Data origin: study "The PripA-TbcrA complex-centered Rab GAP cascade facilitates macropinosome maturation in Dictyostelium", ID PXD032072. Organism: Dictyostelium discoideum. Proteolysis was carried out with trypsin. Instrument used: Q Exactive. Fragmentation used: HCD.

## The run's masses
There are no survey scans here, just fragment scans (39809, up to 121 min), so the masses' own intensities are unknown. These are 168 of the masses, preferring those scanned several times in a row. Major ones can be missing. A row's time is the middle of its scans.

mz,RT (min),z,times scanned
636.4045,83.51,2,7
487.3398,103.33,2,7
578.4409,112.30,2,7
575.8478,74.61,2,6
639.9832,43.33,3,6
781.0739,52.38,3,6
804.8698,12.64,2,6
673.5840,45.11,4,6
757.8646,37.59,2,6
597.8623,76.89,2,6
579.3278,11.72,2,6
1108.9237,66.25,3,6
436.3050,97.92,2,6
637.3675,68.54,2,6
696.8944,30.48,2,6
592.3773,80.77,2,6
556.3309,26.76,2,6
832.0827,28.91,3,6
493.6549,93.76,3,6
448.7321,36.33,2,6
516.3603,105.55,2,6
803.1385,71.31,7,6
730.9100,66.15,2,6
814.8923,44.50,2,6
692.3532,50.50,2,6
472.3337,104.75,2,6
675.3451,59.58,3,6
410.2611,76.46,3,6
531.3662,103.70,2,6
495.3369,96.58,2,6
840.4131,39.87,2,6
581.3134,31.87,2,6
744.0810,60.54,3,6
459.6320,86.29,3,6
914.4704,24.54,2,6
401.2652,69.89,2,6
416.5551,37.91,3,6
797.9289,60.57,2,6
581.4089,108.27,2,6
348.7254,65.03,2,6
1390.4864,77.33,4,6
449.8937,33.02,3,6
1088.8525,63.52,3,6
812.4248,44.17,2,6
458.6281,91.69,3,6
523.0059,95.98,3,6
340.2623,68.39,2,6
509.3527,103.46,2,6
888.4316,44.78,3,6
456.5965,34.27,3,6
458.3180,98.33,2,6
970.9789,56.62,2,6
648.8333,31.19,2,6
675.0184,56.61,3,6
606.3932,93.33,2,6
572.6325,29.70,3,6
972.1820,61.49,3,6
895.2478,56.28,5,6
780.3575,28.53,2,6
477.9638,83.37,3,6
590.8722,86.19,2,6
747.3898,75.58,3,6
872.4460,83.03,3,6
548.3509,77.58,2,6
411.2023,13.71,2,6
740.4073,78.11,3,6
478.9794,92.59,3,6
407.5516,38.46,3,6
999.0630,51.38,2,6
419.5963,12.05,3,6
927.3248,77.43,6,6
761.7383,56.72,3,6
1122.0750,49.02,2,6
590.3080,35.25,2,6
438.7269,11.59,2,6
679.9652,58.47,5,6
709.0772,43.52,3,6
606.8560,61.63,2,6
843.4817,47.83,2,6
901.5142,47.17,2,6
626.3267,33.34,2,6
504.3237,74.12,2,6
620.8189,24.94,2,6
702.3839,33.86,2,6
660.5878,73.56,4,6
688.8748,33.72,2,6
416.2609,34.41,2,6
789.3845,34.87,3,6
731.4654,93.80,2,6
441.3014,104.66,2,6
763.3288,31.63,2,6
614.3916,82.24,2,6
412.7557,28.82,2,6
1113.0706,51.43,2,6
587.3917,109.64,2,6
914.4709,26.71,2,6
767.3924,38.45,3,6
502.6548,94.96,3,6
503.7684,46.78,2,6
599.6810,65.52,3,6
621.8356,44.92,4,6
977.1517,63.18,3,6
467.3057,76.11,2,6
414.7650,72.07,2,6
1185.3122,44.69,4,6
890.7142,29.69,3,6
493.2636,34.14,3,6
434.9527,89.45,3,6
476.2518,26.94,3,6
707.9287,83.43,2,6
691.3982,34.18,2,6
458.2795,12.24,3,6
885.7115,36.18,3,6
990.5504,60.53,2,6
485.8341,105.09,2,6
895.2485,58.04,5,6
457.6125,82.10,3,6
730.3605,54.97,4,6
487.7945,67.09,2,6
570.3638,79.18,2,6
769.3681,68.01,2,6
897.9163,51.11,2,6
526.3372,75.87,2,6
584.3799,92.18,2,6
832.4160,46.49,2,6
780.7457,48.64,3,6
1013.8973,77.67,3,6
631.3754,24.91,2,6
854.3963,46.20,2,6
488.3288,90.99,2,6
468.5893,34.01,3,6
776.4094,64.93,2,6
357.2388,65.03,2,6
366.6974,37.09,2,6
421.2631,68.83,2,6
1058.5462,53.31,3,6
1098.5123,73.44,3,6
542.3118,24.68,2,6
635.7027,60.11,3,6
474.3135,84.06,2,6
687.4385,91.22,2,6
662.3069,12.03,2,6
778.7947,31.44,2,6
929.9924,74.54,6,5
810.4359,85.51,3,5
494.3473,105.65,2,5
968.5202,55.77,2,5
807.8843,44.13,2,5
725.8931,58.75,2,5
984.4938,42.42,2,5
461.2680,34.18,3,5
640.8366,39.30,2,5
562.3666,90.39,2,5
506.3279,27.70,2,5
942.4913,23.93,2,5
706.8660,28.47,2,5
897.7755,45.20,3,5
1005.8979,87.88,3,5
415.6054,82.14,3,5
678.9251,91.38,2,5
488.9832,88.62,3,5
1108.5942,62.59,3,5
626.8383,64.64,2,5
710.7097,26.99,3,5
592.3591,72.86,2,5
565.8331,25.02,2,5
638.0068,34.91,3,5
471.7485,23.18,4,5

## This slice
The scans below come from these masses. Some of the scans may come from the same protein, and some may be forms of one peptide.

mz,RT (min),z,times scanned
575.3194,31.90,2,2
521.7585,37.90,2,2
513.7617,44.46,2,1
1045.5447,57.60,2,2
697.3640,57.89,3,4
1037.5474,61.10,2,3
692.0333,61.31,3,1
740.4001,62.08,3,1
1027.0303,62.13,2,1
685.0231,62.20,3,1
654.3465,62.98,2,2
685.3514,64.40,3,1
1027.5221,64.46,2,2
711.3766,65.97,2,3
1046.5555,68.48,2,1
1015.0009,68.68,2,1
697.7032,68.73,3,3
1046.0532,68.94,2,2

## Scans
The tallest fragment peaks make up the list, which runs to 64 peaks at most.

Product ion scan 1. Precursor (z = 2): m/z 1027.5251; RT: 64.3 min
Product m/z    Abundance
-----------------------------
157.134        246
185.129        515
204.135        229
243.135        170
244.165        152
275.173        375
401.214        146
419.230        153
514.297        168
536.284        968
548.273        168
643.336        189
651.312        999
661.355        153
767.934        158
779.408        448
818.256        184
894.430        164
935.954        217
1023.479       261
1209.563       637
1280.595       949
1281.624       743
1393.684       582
Annotation:
mz,ion
204.14,y2
275.17,y3
536.28,y6
651.31,y7
779.41,y8
894.43,y9
1023.48,y10
1209.56,y11
1280.60,y12
1393.68,y13
185.13,b2
514.30,b5
661.36,b6
157.13,a2
243.14,internal-IE
419.23,internal-SFLA
Match: AIIESFLAWEDKN[Deamidated]GGFAGK
Match confidence: 0.99
Other possibilities: nothing close

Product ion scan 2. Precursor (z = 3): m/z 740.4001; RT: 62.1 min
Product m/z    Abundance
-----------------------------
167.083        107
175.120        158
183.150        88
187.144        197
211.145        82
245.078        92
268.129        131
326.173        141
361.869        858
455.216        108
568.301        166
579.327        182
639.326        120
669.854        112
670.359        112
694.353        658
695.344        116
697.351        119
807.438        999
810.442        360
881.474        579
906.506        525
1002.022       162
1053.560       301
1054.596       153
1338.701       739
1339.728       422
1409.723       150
Annotation:
mz,ion
175.12,y1
579.33,y4
694.35,y5
807.44,y6
906.51,y7
1053.56,y8
1338.70,y11
669.85,y11++
1409.72,y12
568.30,b5
697.35,b6
810.44,b7
881.47,b8
183.15,internal-PL-CO
211.15,internal-PL
245.08,internal-DE
326.17,internal-PLD
455.22,internal-PLDE
670.36,y11++ isotope
Match: KNPLDELAPSTFVLDEFKR
Match confidence: 0.99
Other possibilities: nothing close

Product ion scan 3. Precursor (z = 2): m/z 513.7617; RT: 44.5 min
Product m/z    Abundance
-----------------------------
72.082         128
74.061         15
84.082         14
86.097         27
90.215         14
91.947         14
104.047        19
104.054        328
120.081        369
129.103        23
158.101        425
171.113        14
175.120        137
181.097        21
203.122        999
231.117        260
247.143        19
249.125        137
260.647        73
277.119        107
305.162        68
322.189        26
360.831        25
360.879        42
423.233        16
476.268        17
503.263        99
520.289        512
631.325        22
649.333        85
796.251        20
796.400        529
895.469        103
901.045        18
Annotation:
mz,ion
175.12,y1
322.19,y2
423.23,y3
520.29,y4
260.65,y4++
649.33,y5
796.40,y6
895.47,y7
231.12,b2
305.16,y2-NH3
503.26,y4-NH3
631.33,y5-H2O
203.12,a2
247.14,internal-VF
249.13,internal-TF
277.12,internal-FE
72.08,immonium V
74.06,immonium T
104.05,immonium M
120.08,immonium F
Match: MVFEPTFR
Match confidence: 0.99
Other possibilities: nothing close

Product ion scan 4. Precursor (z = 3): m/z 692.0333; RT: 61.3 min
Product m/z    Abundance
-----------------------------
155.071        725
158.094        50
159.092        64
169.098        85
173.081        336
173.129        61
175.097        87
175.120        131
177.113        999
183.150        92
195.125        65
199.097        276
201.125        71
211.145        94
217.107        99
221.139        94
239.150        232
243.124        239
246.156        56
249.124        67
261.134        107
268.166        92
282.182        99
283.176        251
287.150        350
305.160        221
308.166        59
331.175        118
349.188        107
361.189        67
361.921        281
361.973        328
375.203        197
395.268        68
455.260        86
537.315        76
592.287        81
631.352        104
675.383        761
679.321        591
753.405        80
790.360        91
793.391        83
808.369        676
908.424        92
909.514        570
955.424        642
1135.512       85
Annotation:
mz,ion
175.12,y1
246.16,y2
592.29,y5
679.32,y6
808.37,y7
955.42,y8
268.17,b3
909.51,b9
158.09,y1-NH3
790.36,y7-H2O
282.18,internal-PAL
395.27,internal-PALL
Match: VPALLTEQGPLFESNTMAR
Match confidence: 0.90
Other possibilities: nothing close

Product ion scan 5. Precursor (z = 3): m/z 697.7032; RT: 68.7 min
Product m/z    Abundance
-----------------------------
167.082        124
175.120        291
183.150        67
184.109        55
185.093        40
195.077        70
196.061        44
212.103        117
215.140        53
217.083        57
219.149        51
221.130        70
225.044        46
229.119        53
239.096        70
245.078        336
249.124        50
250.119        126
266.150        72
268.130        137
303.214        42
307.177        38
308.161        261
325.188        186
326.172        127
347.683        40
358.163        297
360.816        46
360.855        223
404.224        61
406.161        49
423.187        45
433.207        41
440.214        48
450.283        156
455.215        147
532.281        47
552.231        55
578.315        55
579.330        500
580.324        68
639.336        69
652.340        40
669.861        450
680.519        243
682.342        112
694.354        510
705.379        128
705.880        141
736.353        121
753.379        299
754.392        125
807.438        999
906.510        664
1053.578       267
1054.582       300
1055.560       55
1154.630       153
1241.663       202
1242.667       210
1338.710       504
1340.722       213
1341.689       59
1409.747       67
Against scan 2, the neutral mass is about 128.09 Da lighter. Recurring here: scan 2's y4, y5, y6, y7, y8, y11, y11++ and y12. Moved by the same mass: scan 2's b5 to 440.21 (b4 here), b7 to 682.34 (b6 here), b8 to 753.38 (b7 here).
Annotation:
mz,ion
175.12,y1
303.21,y2
450.28,y3
579.33,y4
694.35,y5
347.68,y5++
807.44,y6
404.22,y6++
906.51,y7
1053.58,y8
1154.63,y9
1241.66,y10
1338.71,y11
669.86,y11++
1409.75,y12
705.38,y12++
212.10,b2
325.19,b3
440.21,b4
682.34,b6
753.38,b7
195.08,b2-NH3
307.18,b3-H2O
308.16,b3-NH3
423.19,b4-NH3
552.23,b5-NH3
736.35,b7-NH3
184.11,a2
167.08,internal-PS-H2O
185.09,internal-PS
217.08,internal-DE-CO
221.13,internal-TF-CO
229.12,internal-LD
245.08,internal-DE
249.12,internal-TF
326.17,internal-PLD
358.16,internal-LDE
433.21,internal-PSTF
455.22,internal-PLDE
532.28,internal-PSTFV
639.34,internal-PLDELA
705.88,y12++ isotope
1054.58,y8 isotope
1242.67,y10 isotope
Match: NPLDELAPSTFVLDEFKR
Match confidence: 0.99
Other possibilities: nothing close

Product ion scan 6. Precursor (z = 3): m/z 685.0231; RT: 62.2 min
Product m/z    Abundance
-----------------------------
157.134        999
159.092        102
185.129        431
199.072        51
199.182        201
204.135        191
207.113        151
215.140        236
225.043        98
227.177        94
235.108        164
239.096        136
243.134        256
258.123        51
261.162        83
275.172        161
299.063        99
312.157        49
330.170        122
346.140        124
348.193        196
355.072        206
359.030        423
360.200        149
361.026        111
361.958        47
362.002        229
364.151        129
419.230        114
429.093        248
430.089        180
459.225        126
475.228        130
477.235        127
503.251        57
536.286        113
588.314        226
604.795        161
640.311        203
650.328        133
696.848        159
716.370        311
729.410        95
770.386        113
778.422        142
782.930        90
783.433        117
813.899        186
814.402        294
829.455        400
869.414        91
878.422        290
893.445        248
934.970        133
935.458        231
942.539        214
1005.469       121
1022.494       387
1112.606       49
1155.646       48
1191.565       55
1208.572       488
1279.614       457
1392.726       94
Relative to scan 1, the neutral mass is about 0.99 Da lighter. Shared peaks include scan 1's b2, y2, y3 and y6. Shifted by that mass: scan 1's y7 to 650.33, y8 to 778.42, y9 to 893.45, y10 to 1022.49, y11 to 1208.57.
Annotation:
mz,ion
204.14,y2
275.17,y3
536.29,y6
650.33,y7
778.42,y8
893.45,y9
1022.49,y10
1208.57,y11
604.80,y11++
1279.61,y12
640.31,y12++
696.85,y13++
770.39,y14++
813.90,y15++
878.42,y16++
934.97,y17++
185.13,b2
1005.47,y10-NH3
869.41,y16-H2O++
157.13,a2
207.11,internal-SF-CO
215.14,internal-IE-CO
235.11,internal-SF
243.13,internal-IE
258.12,internal-AW
261.16,internal-FL
312.16,internal-IES-H2O
330.17,internal-IES
346.14,internal-ESF-H2O
348.19,internal-SFL
364.15,internal-ESF
419.23,internal-SFLA
477.24,internal-IESF
159.09,immonium W
814.40,y15++ isotope
Match: AIIESFLAWEDKNGGFAGK
Match confidence: 0.99
Other possibilities: nothing close
Likely co-fragmented peptide: ILTATVDNANVLLQIDNAR, charge 3, m/z 685.38; its peaks: b2 227.18, y3 360.20, y4 475.23, y5 588.31, y6 716.37, y7 829.46, y8 942.54, y10 1155.65

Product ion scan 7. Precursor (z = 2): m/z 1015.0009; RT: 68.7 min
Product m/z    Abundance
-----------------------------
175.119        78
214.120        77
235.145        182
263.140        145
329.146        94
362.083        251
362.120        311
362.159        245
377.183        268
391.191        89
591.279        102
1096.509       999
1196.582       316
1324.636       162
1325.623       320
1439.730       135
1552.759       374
Annotation:
mz,ion
175.12,y1
391.19,y3
1096.51,y9
263.14,b2
377.18,b3
591.28,b5
235.15,a2
214.12,internal-VN
329.15,internal-NVD
Match: YVNVDIEVPAFNFETDR as its M+1 isotope
Match confidence: 0.99
Other possibilities: nothing close

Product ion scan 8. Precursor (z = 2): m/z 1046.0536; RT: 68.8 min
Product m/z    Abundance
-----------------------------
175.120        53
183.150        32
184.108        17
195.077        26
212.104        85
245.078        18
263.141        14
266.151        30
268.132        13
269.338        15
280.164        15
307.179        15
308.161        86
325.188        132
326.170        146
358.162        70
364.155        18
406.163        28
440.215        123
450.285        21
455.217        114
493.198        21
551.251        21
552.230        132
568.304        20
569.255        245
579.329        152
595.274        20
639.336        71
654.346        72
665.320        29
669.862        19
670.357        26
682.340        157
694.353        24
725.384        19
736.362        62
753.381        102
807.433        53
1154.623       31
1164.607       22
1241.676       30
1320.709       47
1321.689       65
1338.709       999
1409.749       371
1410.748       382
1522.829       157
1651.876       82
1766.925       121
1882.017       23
The same neutral mass as scan 5, at another charge and at about the same time. Shared peaks include scan 5's y3, y4, y5, y6, y9, y11, y11++ and y12.
Annotation:
mz,ion
175.12,y1
450.29,y3
579.33,y4
694.35,y5
807.43,y6
1154.62,y9
1338.71,y11
669.86,y11++
1409.75,y12
1522.83,y13
1651.88,y14
1766.93,y15
212.10,b2
325.19,b3
440.22,b4
569.26,b5
682.34,b6
753.38,b7
1320.71,y11-H2O
1321.69,y11-NH3
195.08,b2-NH3
307.18,b3-H2O
308.16,b3-NH3
551.25,b5-H2O
552.23,b5-NH3
665.32,b6-NH3
736.36,b7-NH3
184.11,a2
654.35,a6
725.38,a7
245.08,internal-DE
326.17,internal-PLD
358.16,internal-LDE
455.22,internal-PLDE
568.30,internal-PLDEL
639.34,internal-PLDELA
1410.75,y12 isotope
Match: NPLDELAPSTFVLDEFKR
Match confidence: 0.99
Other possibilities: nothing close

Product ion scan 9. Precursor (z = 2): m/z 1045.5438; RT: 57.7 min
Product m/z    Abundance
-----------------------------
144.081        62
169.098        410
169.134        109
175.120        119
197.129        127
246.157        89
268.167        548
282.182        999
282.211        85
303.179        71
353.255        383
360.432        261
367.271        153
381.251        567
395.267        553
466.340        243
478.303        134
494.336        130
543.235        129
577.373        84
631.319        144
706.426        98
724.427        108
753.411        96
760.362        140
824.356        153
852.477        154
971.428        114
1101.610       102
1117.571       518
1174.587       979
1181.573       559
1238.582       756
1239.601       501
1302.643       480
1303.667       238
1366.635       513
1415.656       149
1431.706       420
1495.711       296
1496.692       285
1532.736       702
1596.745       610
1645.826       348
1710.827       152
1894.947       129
Relative to scan 4, the neutral mass is about 15.99 Da heavier. Recurring here: scan 4's b3, y1 and y2. Shifted by that mass: scan 4's y7 to 824.36, y8 to 971.43.
Annotation:
mz,ion
175.12,y1
246.16,y2
824.36,y7
971.43,y8
1181.57,y10
1238.58,y11
1366.64,y12
1596.75,y14
197.13,b2
268.17,b3
381.25,b4
494.34,b5
724.43,b7
852.48,b8
631.32,y6-CH4SO
760.36,y7-CH4SO
1117.57,y10-CH4SO
1174.59,y11-CH4SO
1302.64,y12-CH4SO
1532.74,y14-CH4SO
1645.83,y15-CH4SO
577.37,b6-H2O
169.13,a2
353.26,a4
466.34,a5
282.18,internal-PAL
395.27,internal-PALL
Match: VPALLTEQGPLFESNTM[Oxidation]AR
Match confidence: 0.99
Other possibilities: nothing close

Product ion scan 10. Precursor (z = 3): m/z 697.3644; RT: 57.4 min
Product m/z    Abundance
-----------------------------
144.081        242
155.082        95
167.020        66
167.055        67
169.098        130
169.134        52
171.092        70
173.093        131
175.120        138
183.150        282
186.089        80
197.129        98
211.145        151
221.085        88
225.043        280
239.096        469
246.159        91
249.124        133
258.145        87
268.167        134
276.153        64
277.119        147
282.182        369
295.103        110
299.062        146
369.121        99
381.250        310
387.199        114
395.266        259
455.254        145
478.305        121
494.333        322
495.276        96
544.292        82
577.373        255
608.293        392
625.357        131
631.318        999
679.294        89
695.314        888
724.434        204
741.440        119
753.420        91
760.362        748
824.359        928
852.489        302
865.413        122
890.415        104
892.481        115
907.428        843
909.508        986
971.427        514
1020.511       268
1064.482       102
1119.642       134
The same neutral mass as scan 9, at another charge and at about the same time. The peaks in common include scan 9's b4, b5, b7, b8, y1, y2, y7 and y8.
Annotation:
mz,ion
175.12,y1
246.16,y2
608.29,y5
695.31,y6
824.36,y7
971.43,y8
197.13,b2
268.17,b3
381.25,b4
494.33,b5
724.43,b7
852.49,b8
909.51,b9
1119.64,b11
631.32,y6-CH4SO
760.36,y7-CH4SO
907.43,y8-CH4SO
1020.51,y9-CH4SO
577.37,b6-H2O
892.48,b9-NH3
169.13,a2
155.08,internal-GP
169.10,internal-PA
183.15,internal-PL-CO
186.09,internal-QG
211.15,internal-PL
249.12,internal-FE-CO
277.12,internal-FE
282.18,internal-PAL
395.27,internal-PALL
625.36,internal-PALLTE
Match: VPALLTEQGPLFESNTM[Oxidation]AR
Match confidence: 0.98
Other possibilities: nothing close

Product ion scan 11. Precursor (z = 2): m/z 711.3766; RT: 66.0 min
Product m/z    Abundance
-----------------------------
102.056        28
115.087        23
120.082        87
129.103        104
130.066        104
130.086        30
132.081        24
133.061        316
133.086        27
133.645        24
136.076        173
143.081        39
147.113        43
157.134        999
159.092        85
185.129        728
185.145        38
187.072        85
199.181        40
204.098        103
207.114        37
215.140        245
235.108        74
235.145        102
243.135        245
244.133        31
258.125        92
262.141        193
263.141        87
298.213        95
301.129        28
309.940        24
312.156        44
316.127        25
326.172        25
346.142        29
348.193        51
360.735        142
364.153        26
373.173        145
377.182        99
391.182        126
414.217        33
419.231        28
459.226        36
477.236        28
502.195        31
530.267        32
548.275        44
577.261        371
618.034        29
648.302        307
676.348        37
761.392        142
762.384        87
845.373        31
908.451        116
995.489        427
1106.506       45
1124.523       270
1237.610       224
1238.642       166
Compared with scan 6, this peptide measures about 631.31 Da lighter. Recurring here: scan 6's b2. Moved by the same mass: that scan's y8 to 147.11 (y1 here), y9 to 262.14 (y2 here), y10 to 391.18 (y3 here), y11 to 577.26 (y4 here), y12 to 648.30 (y5 here).
Annotation:
mz,ion
147.11,y1
262.14,y2
391.18,y3
577.26,y4
648.30,y5
761.39,y6
908.45,y7
995.49,y8
1124.52,y9
1237.61,y10
185.13,b2
298.21,b3
129.10,y1-H2O
130.09,y1-NH3
244.13,y2-H2O
373.17,y3-H2O
1106.51,y9-H2O
157.13,a2
207.11,internal-SF-CO
215.14,internal-IE-CO
235.11,internal-SF
243.14,internal-IE
258.13,internal-AW
346.14,internal-ESF-H2O
348.19,internal-SFL
364.15,internal-ESF
419.23,internal-SFLA
477.24,internal-IESF
502.20,internal-AWED
102.06,immonium E
120.08,immonium F
159.09,immonium W
Match: AIIESFLAWEDK
Match confidence: 0.99
Other possibilities: nothing close

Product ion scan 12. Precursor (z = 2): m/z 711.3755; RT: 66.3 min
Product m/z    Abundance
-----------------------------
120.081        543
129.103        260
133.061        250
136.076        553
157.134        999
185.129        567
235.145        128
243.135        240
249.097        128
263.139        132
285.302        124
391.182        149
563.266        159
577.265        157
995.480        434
Same precursor as scan 11 and at about the same time. The peaks in common include that scan's b2, y3, y4 and y8.
Annotation:
mz,ion
391.18,y3
577.27,y4
995.48,y8
185.13,b2
129.10,y1-H2O
157.13,a2
243.14,internal-IE
120.08,immonium F
Match: AIIESFLAWEDK
Match confidence: 0.90
Other possibilities: nothing close

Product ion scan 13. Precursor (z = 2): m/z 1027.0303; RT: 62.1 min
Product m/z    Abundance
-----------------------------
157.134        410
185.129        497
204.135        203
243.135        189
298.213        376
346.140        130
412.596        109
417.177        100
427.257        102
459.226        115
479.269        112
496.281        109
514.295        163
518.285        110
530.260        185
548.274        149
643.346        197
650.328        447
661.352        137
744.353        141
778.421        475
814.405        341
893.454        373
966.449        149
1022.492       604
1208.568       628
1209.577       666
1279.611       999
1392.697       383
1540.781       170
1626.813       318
Same neutral mass as scan 6, in a different charge state and at about the same time. Shared peaks include that scan's b2, y2, y7, y8, y9, y10, y11 and y12.
Annotation:
mz,ion
204.14,y2
479.27,y5
650.33,y7
778.42,y8
893.45,y9
1022.49,y10
1208.57,y11
1279.61,y12
1392.70,y13
1626.81,y15
185.13,b2
298.21,b3
427.26,b4
514.30,b5
661.35,b6
496.28,b5-H2O
643.35,b6-H2O
157.13,a2
243.14,internal-IE
1209.58,y11 isotope
Match: AIIESFLAWEDKNGGFAGK
Match confidence: 0.99
Other possibilities: nothing close

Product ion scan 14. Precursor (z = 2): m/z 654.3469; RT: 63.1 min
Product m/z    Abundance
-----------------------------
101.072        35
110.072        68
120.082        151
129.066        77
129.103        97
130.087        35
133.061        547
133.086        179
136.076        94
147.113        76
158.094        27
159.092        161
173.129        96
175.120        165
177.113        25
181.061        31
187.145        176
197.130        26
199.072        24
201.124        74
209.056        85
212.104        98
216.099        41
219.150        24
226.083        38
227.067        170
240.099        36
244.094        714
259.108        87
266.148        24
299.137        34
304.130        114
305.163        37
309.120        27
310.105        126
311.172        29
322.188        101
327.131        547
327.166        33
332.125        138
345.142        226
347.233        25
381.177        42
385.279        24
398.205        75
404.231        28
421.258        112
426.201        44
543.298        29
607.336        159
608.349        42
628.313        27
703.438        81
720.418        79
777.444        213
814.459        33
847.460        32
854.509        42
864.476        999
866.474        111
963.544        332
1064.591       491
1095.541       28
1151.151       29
Annotation:
mz,ion
175.12,y1
322.19,y2
421.26,y3
607.34,y4
720.42,y5
777.44,y6
864.48,y7
963.54,y8
1064.59,y9
244.09,b2
345.14,b3
158.09,y1-NH3
305.16,y2-NH3
404.23,y3-NH3
226.08,b2-H2O
227.07,b2-NH3
327.13,b3-H2O
426.20,b4-H2O
216.10,a2
173.13,internal-TV-CO
201.12,internal-TV
101.07,immonium Q
120.08,immonium F
159.09,immonium W
Match: DQTVSGLWVFR
Match confidence: 0.99
Other possibilities: nothing close

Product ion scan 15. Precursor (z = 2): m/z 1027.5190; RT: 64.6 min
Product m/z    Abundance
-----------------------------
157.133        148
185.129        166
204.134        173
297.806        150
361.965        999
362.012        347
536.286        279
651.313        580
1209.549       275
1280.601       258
The same precursor as scan 1 and at about the same time. Recurring here: scan 1's b2, y2, y6, y7, y11 and y12.
Annotation:
mz,ion
204.13,y2
536.29,y6
651.31,y7
1209.55,y11
1280.60,y12
185.13,b2
157.13,a2
Match: AIIESFLAWEDKN[Deamidated]GGFAGK
Match confidence: 0.90
Other possibilities: nothing close

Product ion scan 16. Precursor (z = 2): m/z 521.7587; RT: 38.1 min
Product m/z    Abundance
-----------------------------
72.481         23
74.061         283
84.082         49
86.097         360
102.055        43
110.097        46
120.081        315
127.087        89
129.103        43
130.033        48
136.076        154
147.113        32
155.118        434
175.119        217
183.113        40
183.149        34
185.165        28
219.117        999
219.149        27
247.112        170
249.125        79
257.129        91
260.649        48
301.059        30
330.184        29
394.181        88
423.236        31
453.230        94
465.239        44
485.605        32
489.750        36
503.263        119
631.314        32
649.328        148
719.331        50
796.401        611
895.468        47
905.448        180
Relative to scan 3, this peptide measures about 15.99 Da heavier. Recurring here: that scan's y1, y3, y4++, y5, y6 and y7. Shifted by that mass: scan 3's b2 to 247.11.
Annotation:
mz,ion
175.12,y1
423.24,y3
260.65,y4++
649.33,y5
796.40,y6
895.47,y7
247.11,b2
394.18,b3
503.26,y4-NH3
631.31,y5-H2O
183.11,b2-CH4SO
330.18,b3-CH4SO
219.12,a2
249.13,internal-TF
74.06,immonium T
102.06,immonium E
120.08,immonium F
Match: M[Oxidation]VFEPTFR
Match confidence: 0.99
Other possibilities: nothing close

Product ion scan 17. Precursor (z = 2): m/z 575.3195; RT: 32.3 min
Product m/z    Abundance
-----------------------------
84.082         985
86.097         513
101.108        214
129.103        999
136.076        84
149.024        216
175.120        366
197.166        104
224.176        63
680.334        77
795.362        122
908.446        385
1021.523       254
Annotation:
mz,ion
175.12,y1
795.36,y6
908.45,y7
1021.52,y8
224.18,b2-H2O
101.11,a1
84.08,immonium K-NH3
86.10,immonium L/I
136.08,immonium Y
Match: KLLNDLYDR
Match confidence: 0.98
Other possibilities: nothing close

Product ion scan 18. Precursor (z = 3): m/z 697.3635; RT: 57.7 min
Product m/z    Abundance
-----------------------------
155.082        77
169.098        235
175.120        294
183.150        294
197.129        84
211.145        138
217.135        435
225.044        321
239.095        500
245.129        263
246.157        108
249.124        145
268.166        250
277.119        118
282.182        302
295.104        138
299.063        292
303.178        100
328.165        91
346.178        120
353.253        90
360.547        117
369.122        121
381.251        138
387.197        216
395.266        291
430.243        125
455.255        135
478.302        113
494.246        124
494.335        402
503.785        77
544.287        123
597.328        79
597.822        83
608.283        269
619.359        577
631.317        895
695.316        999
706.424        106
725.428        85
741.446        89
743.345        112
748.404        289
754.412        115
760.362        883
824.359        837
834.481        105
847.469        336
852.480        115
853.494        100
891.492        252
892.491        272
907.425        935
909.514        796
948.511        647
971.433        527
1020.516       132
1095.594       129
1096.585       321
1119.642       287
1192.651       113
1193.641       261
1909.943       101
The same precursor as scan 10 and at about the same time. Shared peaks include scan 10's b9, b11, y1, y2, y5, y6, y7 and y8.
Annotation:
mz,ion
175.12,y1
246.16,y2
494.25,y4
608.28,y5
695.32,y6
824.36,y7
971.43,y8
197.13,b2
268.17,b3
381.25,b4
494.34,b5
852.48,b8
909.51,b9
1119.64,b11
430.24,y4-CH4SO
544.29,y5-CH4SO
631.32,y6-CH4SO
760.36,y7-CH4SO
907.43,y8-CH4SO
1020.52,y9-CH4SO
834.48,b8-H2O
891.49,b9-H2O
353.25,a4
282.18,internal-PAL
395.27,internal-PALL
892.49,b9-H2O isotope
Match: VPALLTEQGPLFESNTM[Oxidation]AR
Match confidence: 0.99
Other possibilities: nothing close

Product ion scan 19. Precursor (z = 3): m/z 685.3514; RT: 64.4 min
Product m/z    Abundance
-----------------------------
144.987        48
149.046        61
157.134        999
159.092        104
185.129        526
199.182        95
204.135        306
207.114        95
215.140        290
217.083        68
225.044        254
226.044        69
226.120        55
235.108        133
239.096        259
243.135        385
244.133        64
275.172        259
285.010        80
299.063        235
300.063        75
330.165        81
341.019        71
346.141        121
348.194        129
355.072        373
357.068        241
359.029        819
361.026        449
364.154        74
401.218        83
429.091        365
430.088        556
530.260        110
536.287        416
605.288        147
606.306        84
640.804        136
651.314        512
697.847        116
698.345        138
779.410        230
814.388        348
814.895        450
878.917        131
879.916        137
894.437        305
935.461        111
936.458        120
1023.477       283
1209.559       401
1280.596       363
The same neutral mass as scan 1, in a different charge state and at about the same time. Recurring here: scan 1's y3, y6, y7, y8, y9, y10, y11 and y12.
Annotation:
mz,ion
204.14,y2
275.17,y3
536.29,y6
651.31,y7
779.41,y8
894.44,y9
1023.48,y10
1209.56,y11
605.29,y11++
1280.60,y12
640.80,y12++
814.39,y15++
878.92,y16++
935.46,y17++
185.13,b2
157.13,a2
207.11,internal-SF-CO
215.14,internal-IE-CO
217.08,internal-ES
235.11,internal-SF
243.14,internal-IE
244.13,internal-DK
330.17,internal-IES
346.14,internal-ESF-H2O
348.19,internal-SFL
364.15,internal-ESF
159.09,immonium W
814.90,y15++ isotope
Match: AIIESFLAWEDKN[Deamidated]GGFAGK
Match confidence: 0.99
Other possibilities: nothing close

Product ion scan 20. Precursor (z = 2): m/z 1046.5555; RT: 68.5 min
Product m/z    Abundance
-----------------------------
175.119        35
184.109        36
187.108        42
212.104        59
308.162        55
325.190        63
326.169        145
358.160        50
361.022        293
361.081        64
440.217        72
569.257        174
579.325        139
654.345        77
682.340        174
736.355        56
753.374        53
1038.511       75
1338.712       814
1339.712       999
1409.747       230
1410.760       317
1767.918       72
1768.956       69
Annotation:
mz,ion
175.12,y1
579.33,y4
1338.71,y11
1409.75,y12
212.10,b2
325.19,b3
440.22,b4
569.26,b5
682.34,b6
753.37,b7
1038.51,b10
308.16,b3-NH3
736.36,b7-NH3
184.11,a2
654.35,a6
326.17,internal-PLD
358.16,internal-LDE
1339.71,y11 isotope
1410.76,y12 isotope
Match: NPLDELAPSTFVLDEFKR as its M+1 isotope
Match confidence: 0.99
Other possibilities: nothing close

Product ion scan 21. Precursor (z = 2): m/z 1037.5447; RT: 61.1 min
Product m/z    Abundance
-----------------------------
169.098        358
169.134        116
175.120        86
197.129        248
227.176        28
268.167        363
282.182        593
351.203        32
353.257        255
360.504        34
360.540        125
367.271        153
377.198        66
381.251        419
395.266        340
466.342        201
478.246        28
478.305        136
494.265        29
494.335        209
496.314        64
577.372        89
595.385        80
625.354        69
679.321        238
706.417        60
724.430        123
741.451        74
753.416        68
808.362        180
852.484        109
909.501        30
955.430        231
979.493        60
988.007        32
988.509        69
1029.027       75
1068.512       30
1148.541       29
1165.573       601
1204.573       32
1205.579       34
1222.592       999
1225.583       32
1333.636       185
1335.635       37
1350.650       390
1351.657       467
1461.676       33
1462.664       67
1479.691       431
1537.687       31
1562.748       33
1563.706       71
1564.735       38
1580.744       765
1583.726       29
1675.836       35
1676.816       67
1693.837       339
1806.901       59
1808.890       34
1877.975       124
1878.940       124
Same neutral mass as scan 4, in a different charge state and at about the same time. Recurring here: that scan's b3, b9, y1, y6, y7 and y8.
Annotation:
mz,ion
175.12,y1
377.20,y3
478.25,y4
679.32,y6
808.36,y7
955.43,y8
1068.51,y9
1165.57,y10
1222.59,y11
1350.65,y12
1479.69,y13
1580.74,y14
1693.84,y15
1806.90,y16
988.01,y18++
197.13,b2
268.17,b3
381.25,b4
494.34,b5
595.39,b6
724.43,b7
852.48,b8
909.50,b9
1148.54,y10-NH3
1204.57,y11-H2O
1205.58,y11-NH3
1333.64,y12-NH3
1461.68,y13-H2O
1462.66,y13-NH3
1562.75,y14-H2O
1563.71,y14-NH3
1676.82,y15-NH3
979.49,y18-NH3++
577.37,b6-H2O
706.42,b7-H2O
169.13,a2
353.26,a4
466.34,a5
1029.03,p-NH3++
169.10,internal-PA
227.18,internal-LL
282.18,internal-PAL
395.27,internal-PALL
496.31,internal-PALLT
625.35,internal-PALLTE
988.51,y18++ isotope
1351.66,y12 isotope
Match: VPALLTEQGPLFESNTMAR
Match confidence: 0.99
Other possibilities: nothing close

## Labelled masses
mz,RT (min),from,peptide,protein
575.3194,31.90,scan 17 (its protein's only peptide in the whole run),KLLNDLYDR,ost3 (rests on one peptide)
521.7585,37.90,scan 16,M[Oxidation]VFEPTFR,efa1G
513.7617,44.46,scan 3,MVFEPTFR,efa1G
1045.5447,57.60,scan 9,VPALLTEQGPLFESNTM[Oxidation]AR,efa1G
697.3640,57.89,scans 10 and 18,VPALLTEQGPLFESNTM[Oxidation]AR,efa1G
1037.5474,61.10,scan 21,VPALLTEQGPLFESNTMAR,efa1G
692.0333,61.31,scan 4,VPALLTEQGPLFESNTMAR,efa1G
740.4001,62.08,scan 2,KNPLDELAPSTFVLDEFKR,efa1G
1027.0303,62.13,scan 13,AIIESFLAWEDKNGGFAGK,efa1G
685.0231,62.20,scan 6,AIIESFLAWEDKNGGFAGK,efa1G
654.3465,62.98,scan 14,DQTVSGLWVFR,efa1G
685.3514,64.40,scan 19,AIIESFLAWEDKN[Deamidated]GGFAGK,efa1G
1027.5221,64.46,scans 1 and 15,AIIESFLAWEDKN[Deamidated]GGFAGK,efa1G
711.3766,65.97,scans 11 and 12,AIIESFLAWEDK,efa1G
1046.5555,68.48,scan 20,NPLDELAPSTFVLDEFKR as its M+1 isotope,efa1G
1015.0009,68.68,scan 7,YVNVDIEVPAFNFETDR as its M+1 isotope,efa1G
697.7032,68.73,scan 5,NPLDELAPSTFVLDEFKR,efa1G
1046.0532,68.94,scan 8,NPLDELAPSTFVLDEFKR,efa1G

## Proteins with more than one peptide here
- Scans 1, 2, 3, 4, 5, 6, 7, 8, 9, 10, 11, 12, 13, 14, 15, 16, 18, 19, 20 and 21: 8 peptides of Glutathione S-transferase domain-containing protein (efa1G, B0G141). These scans cover residues 23-39, 53-71, 171-178, 249-267, 344-354 and 383-401 of its 410 residues.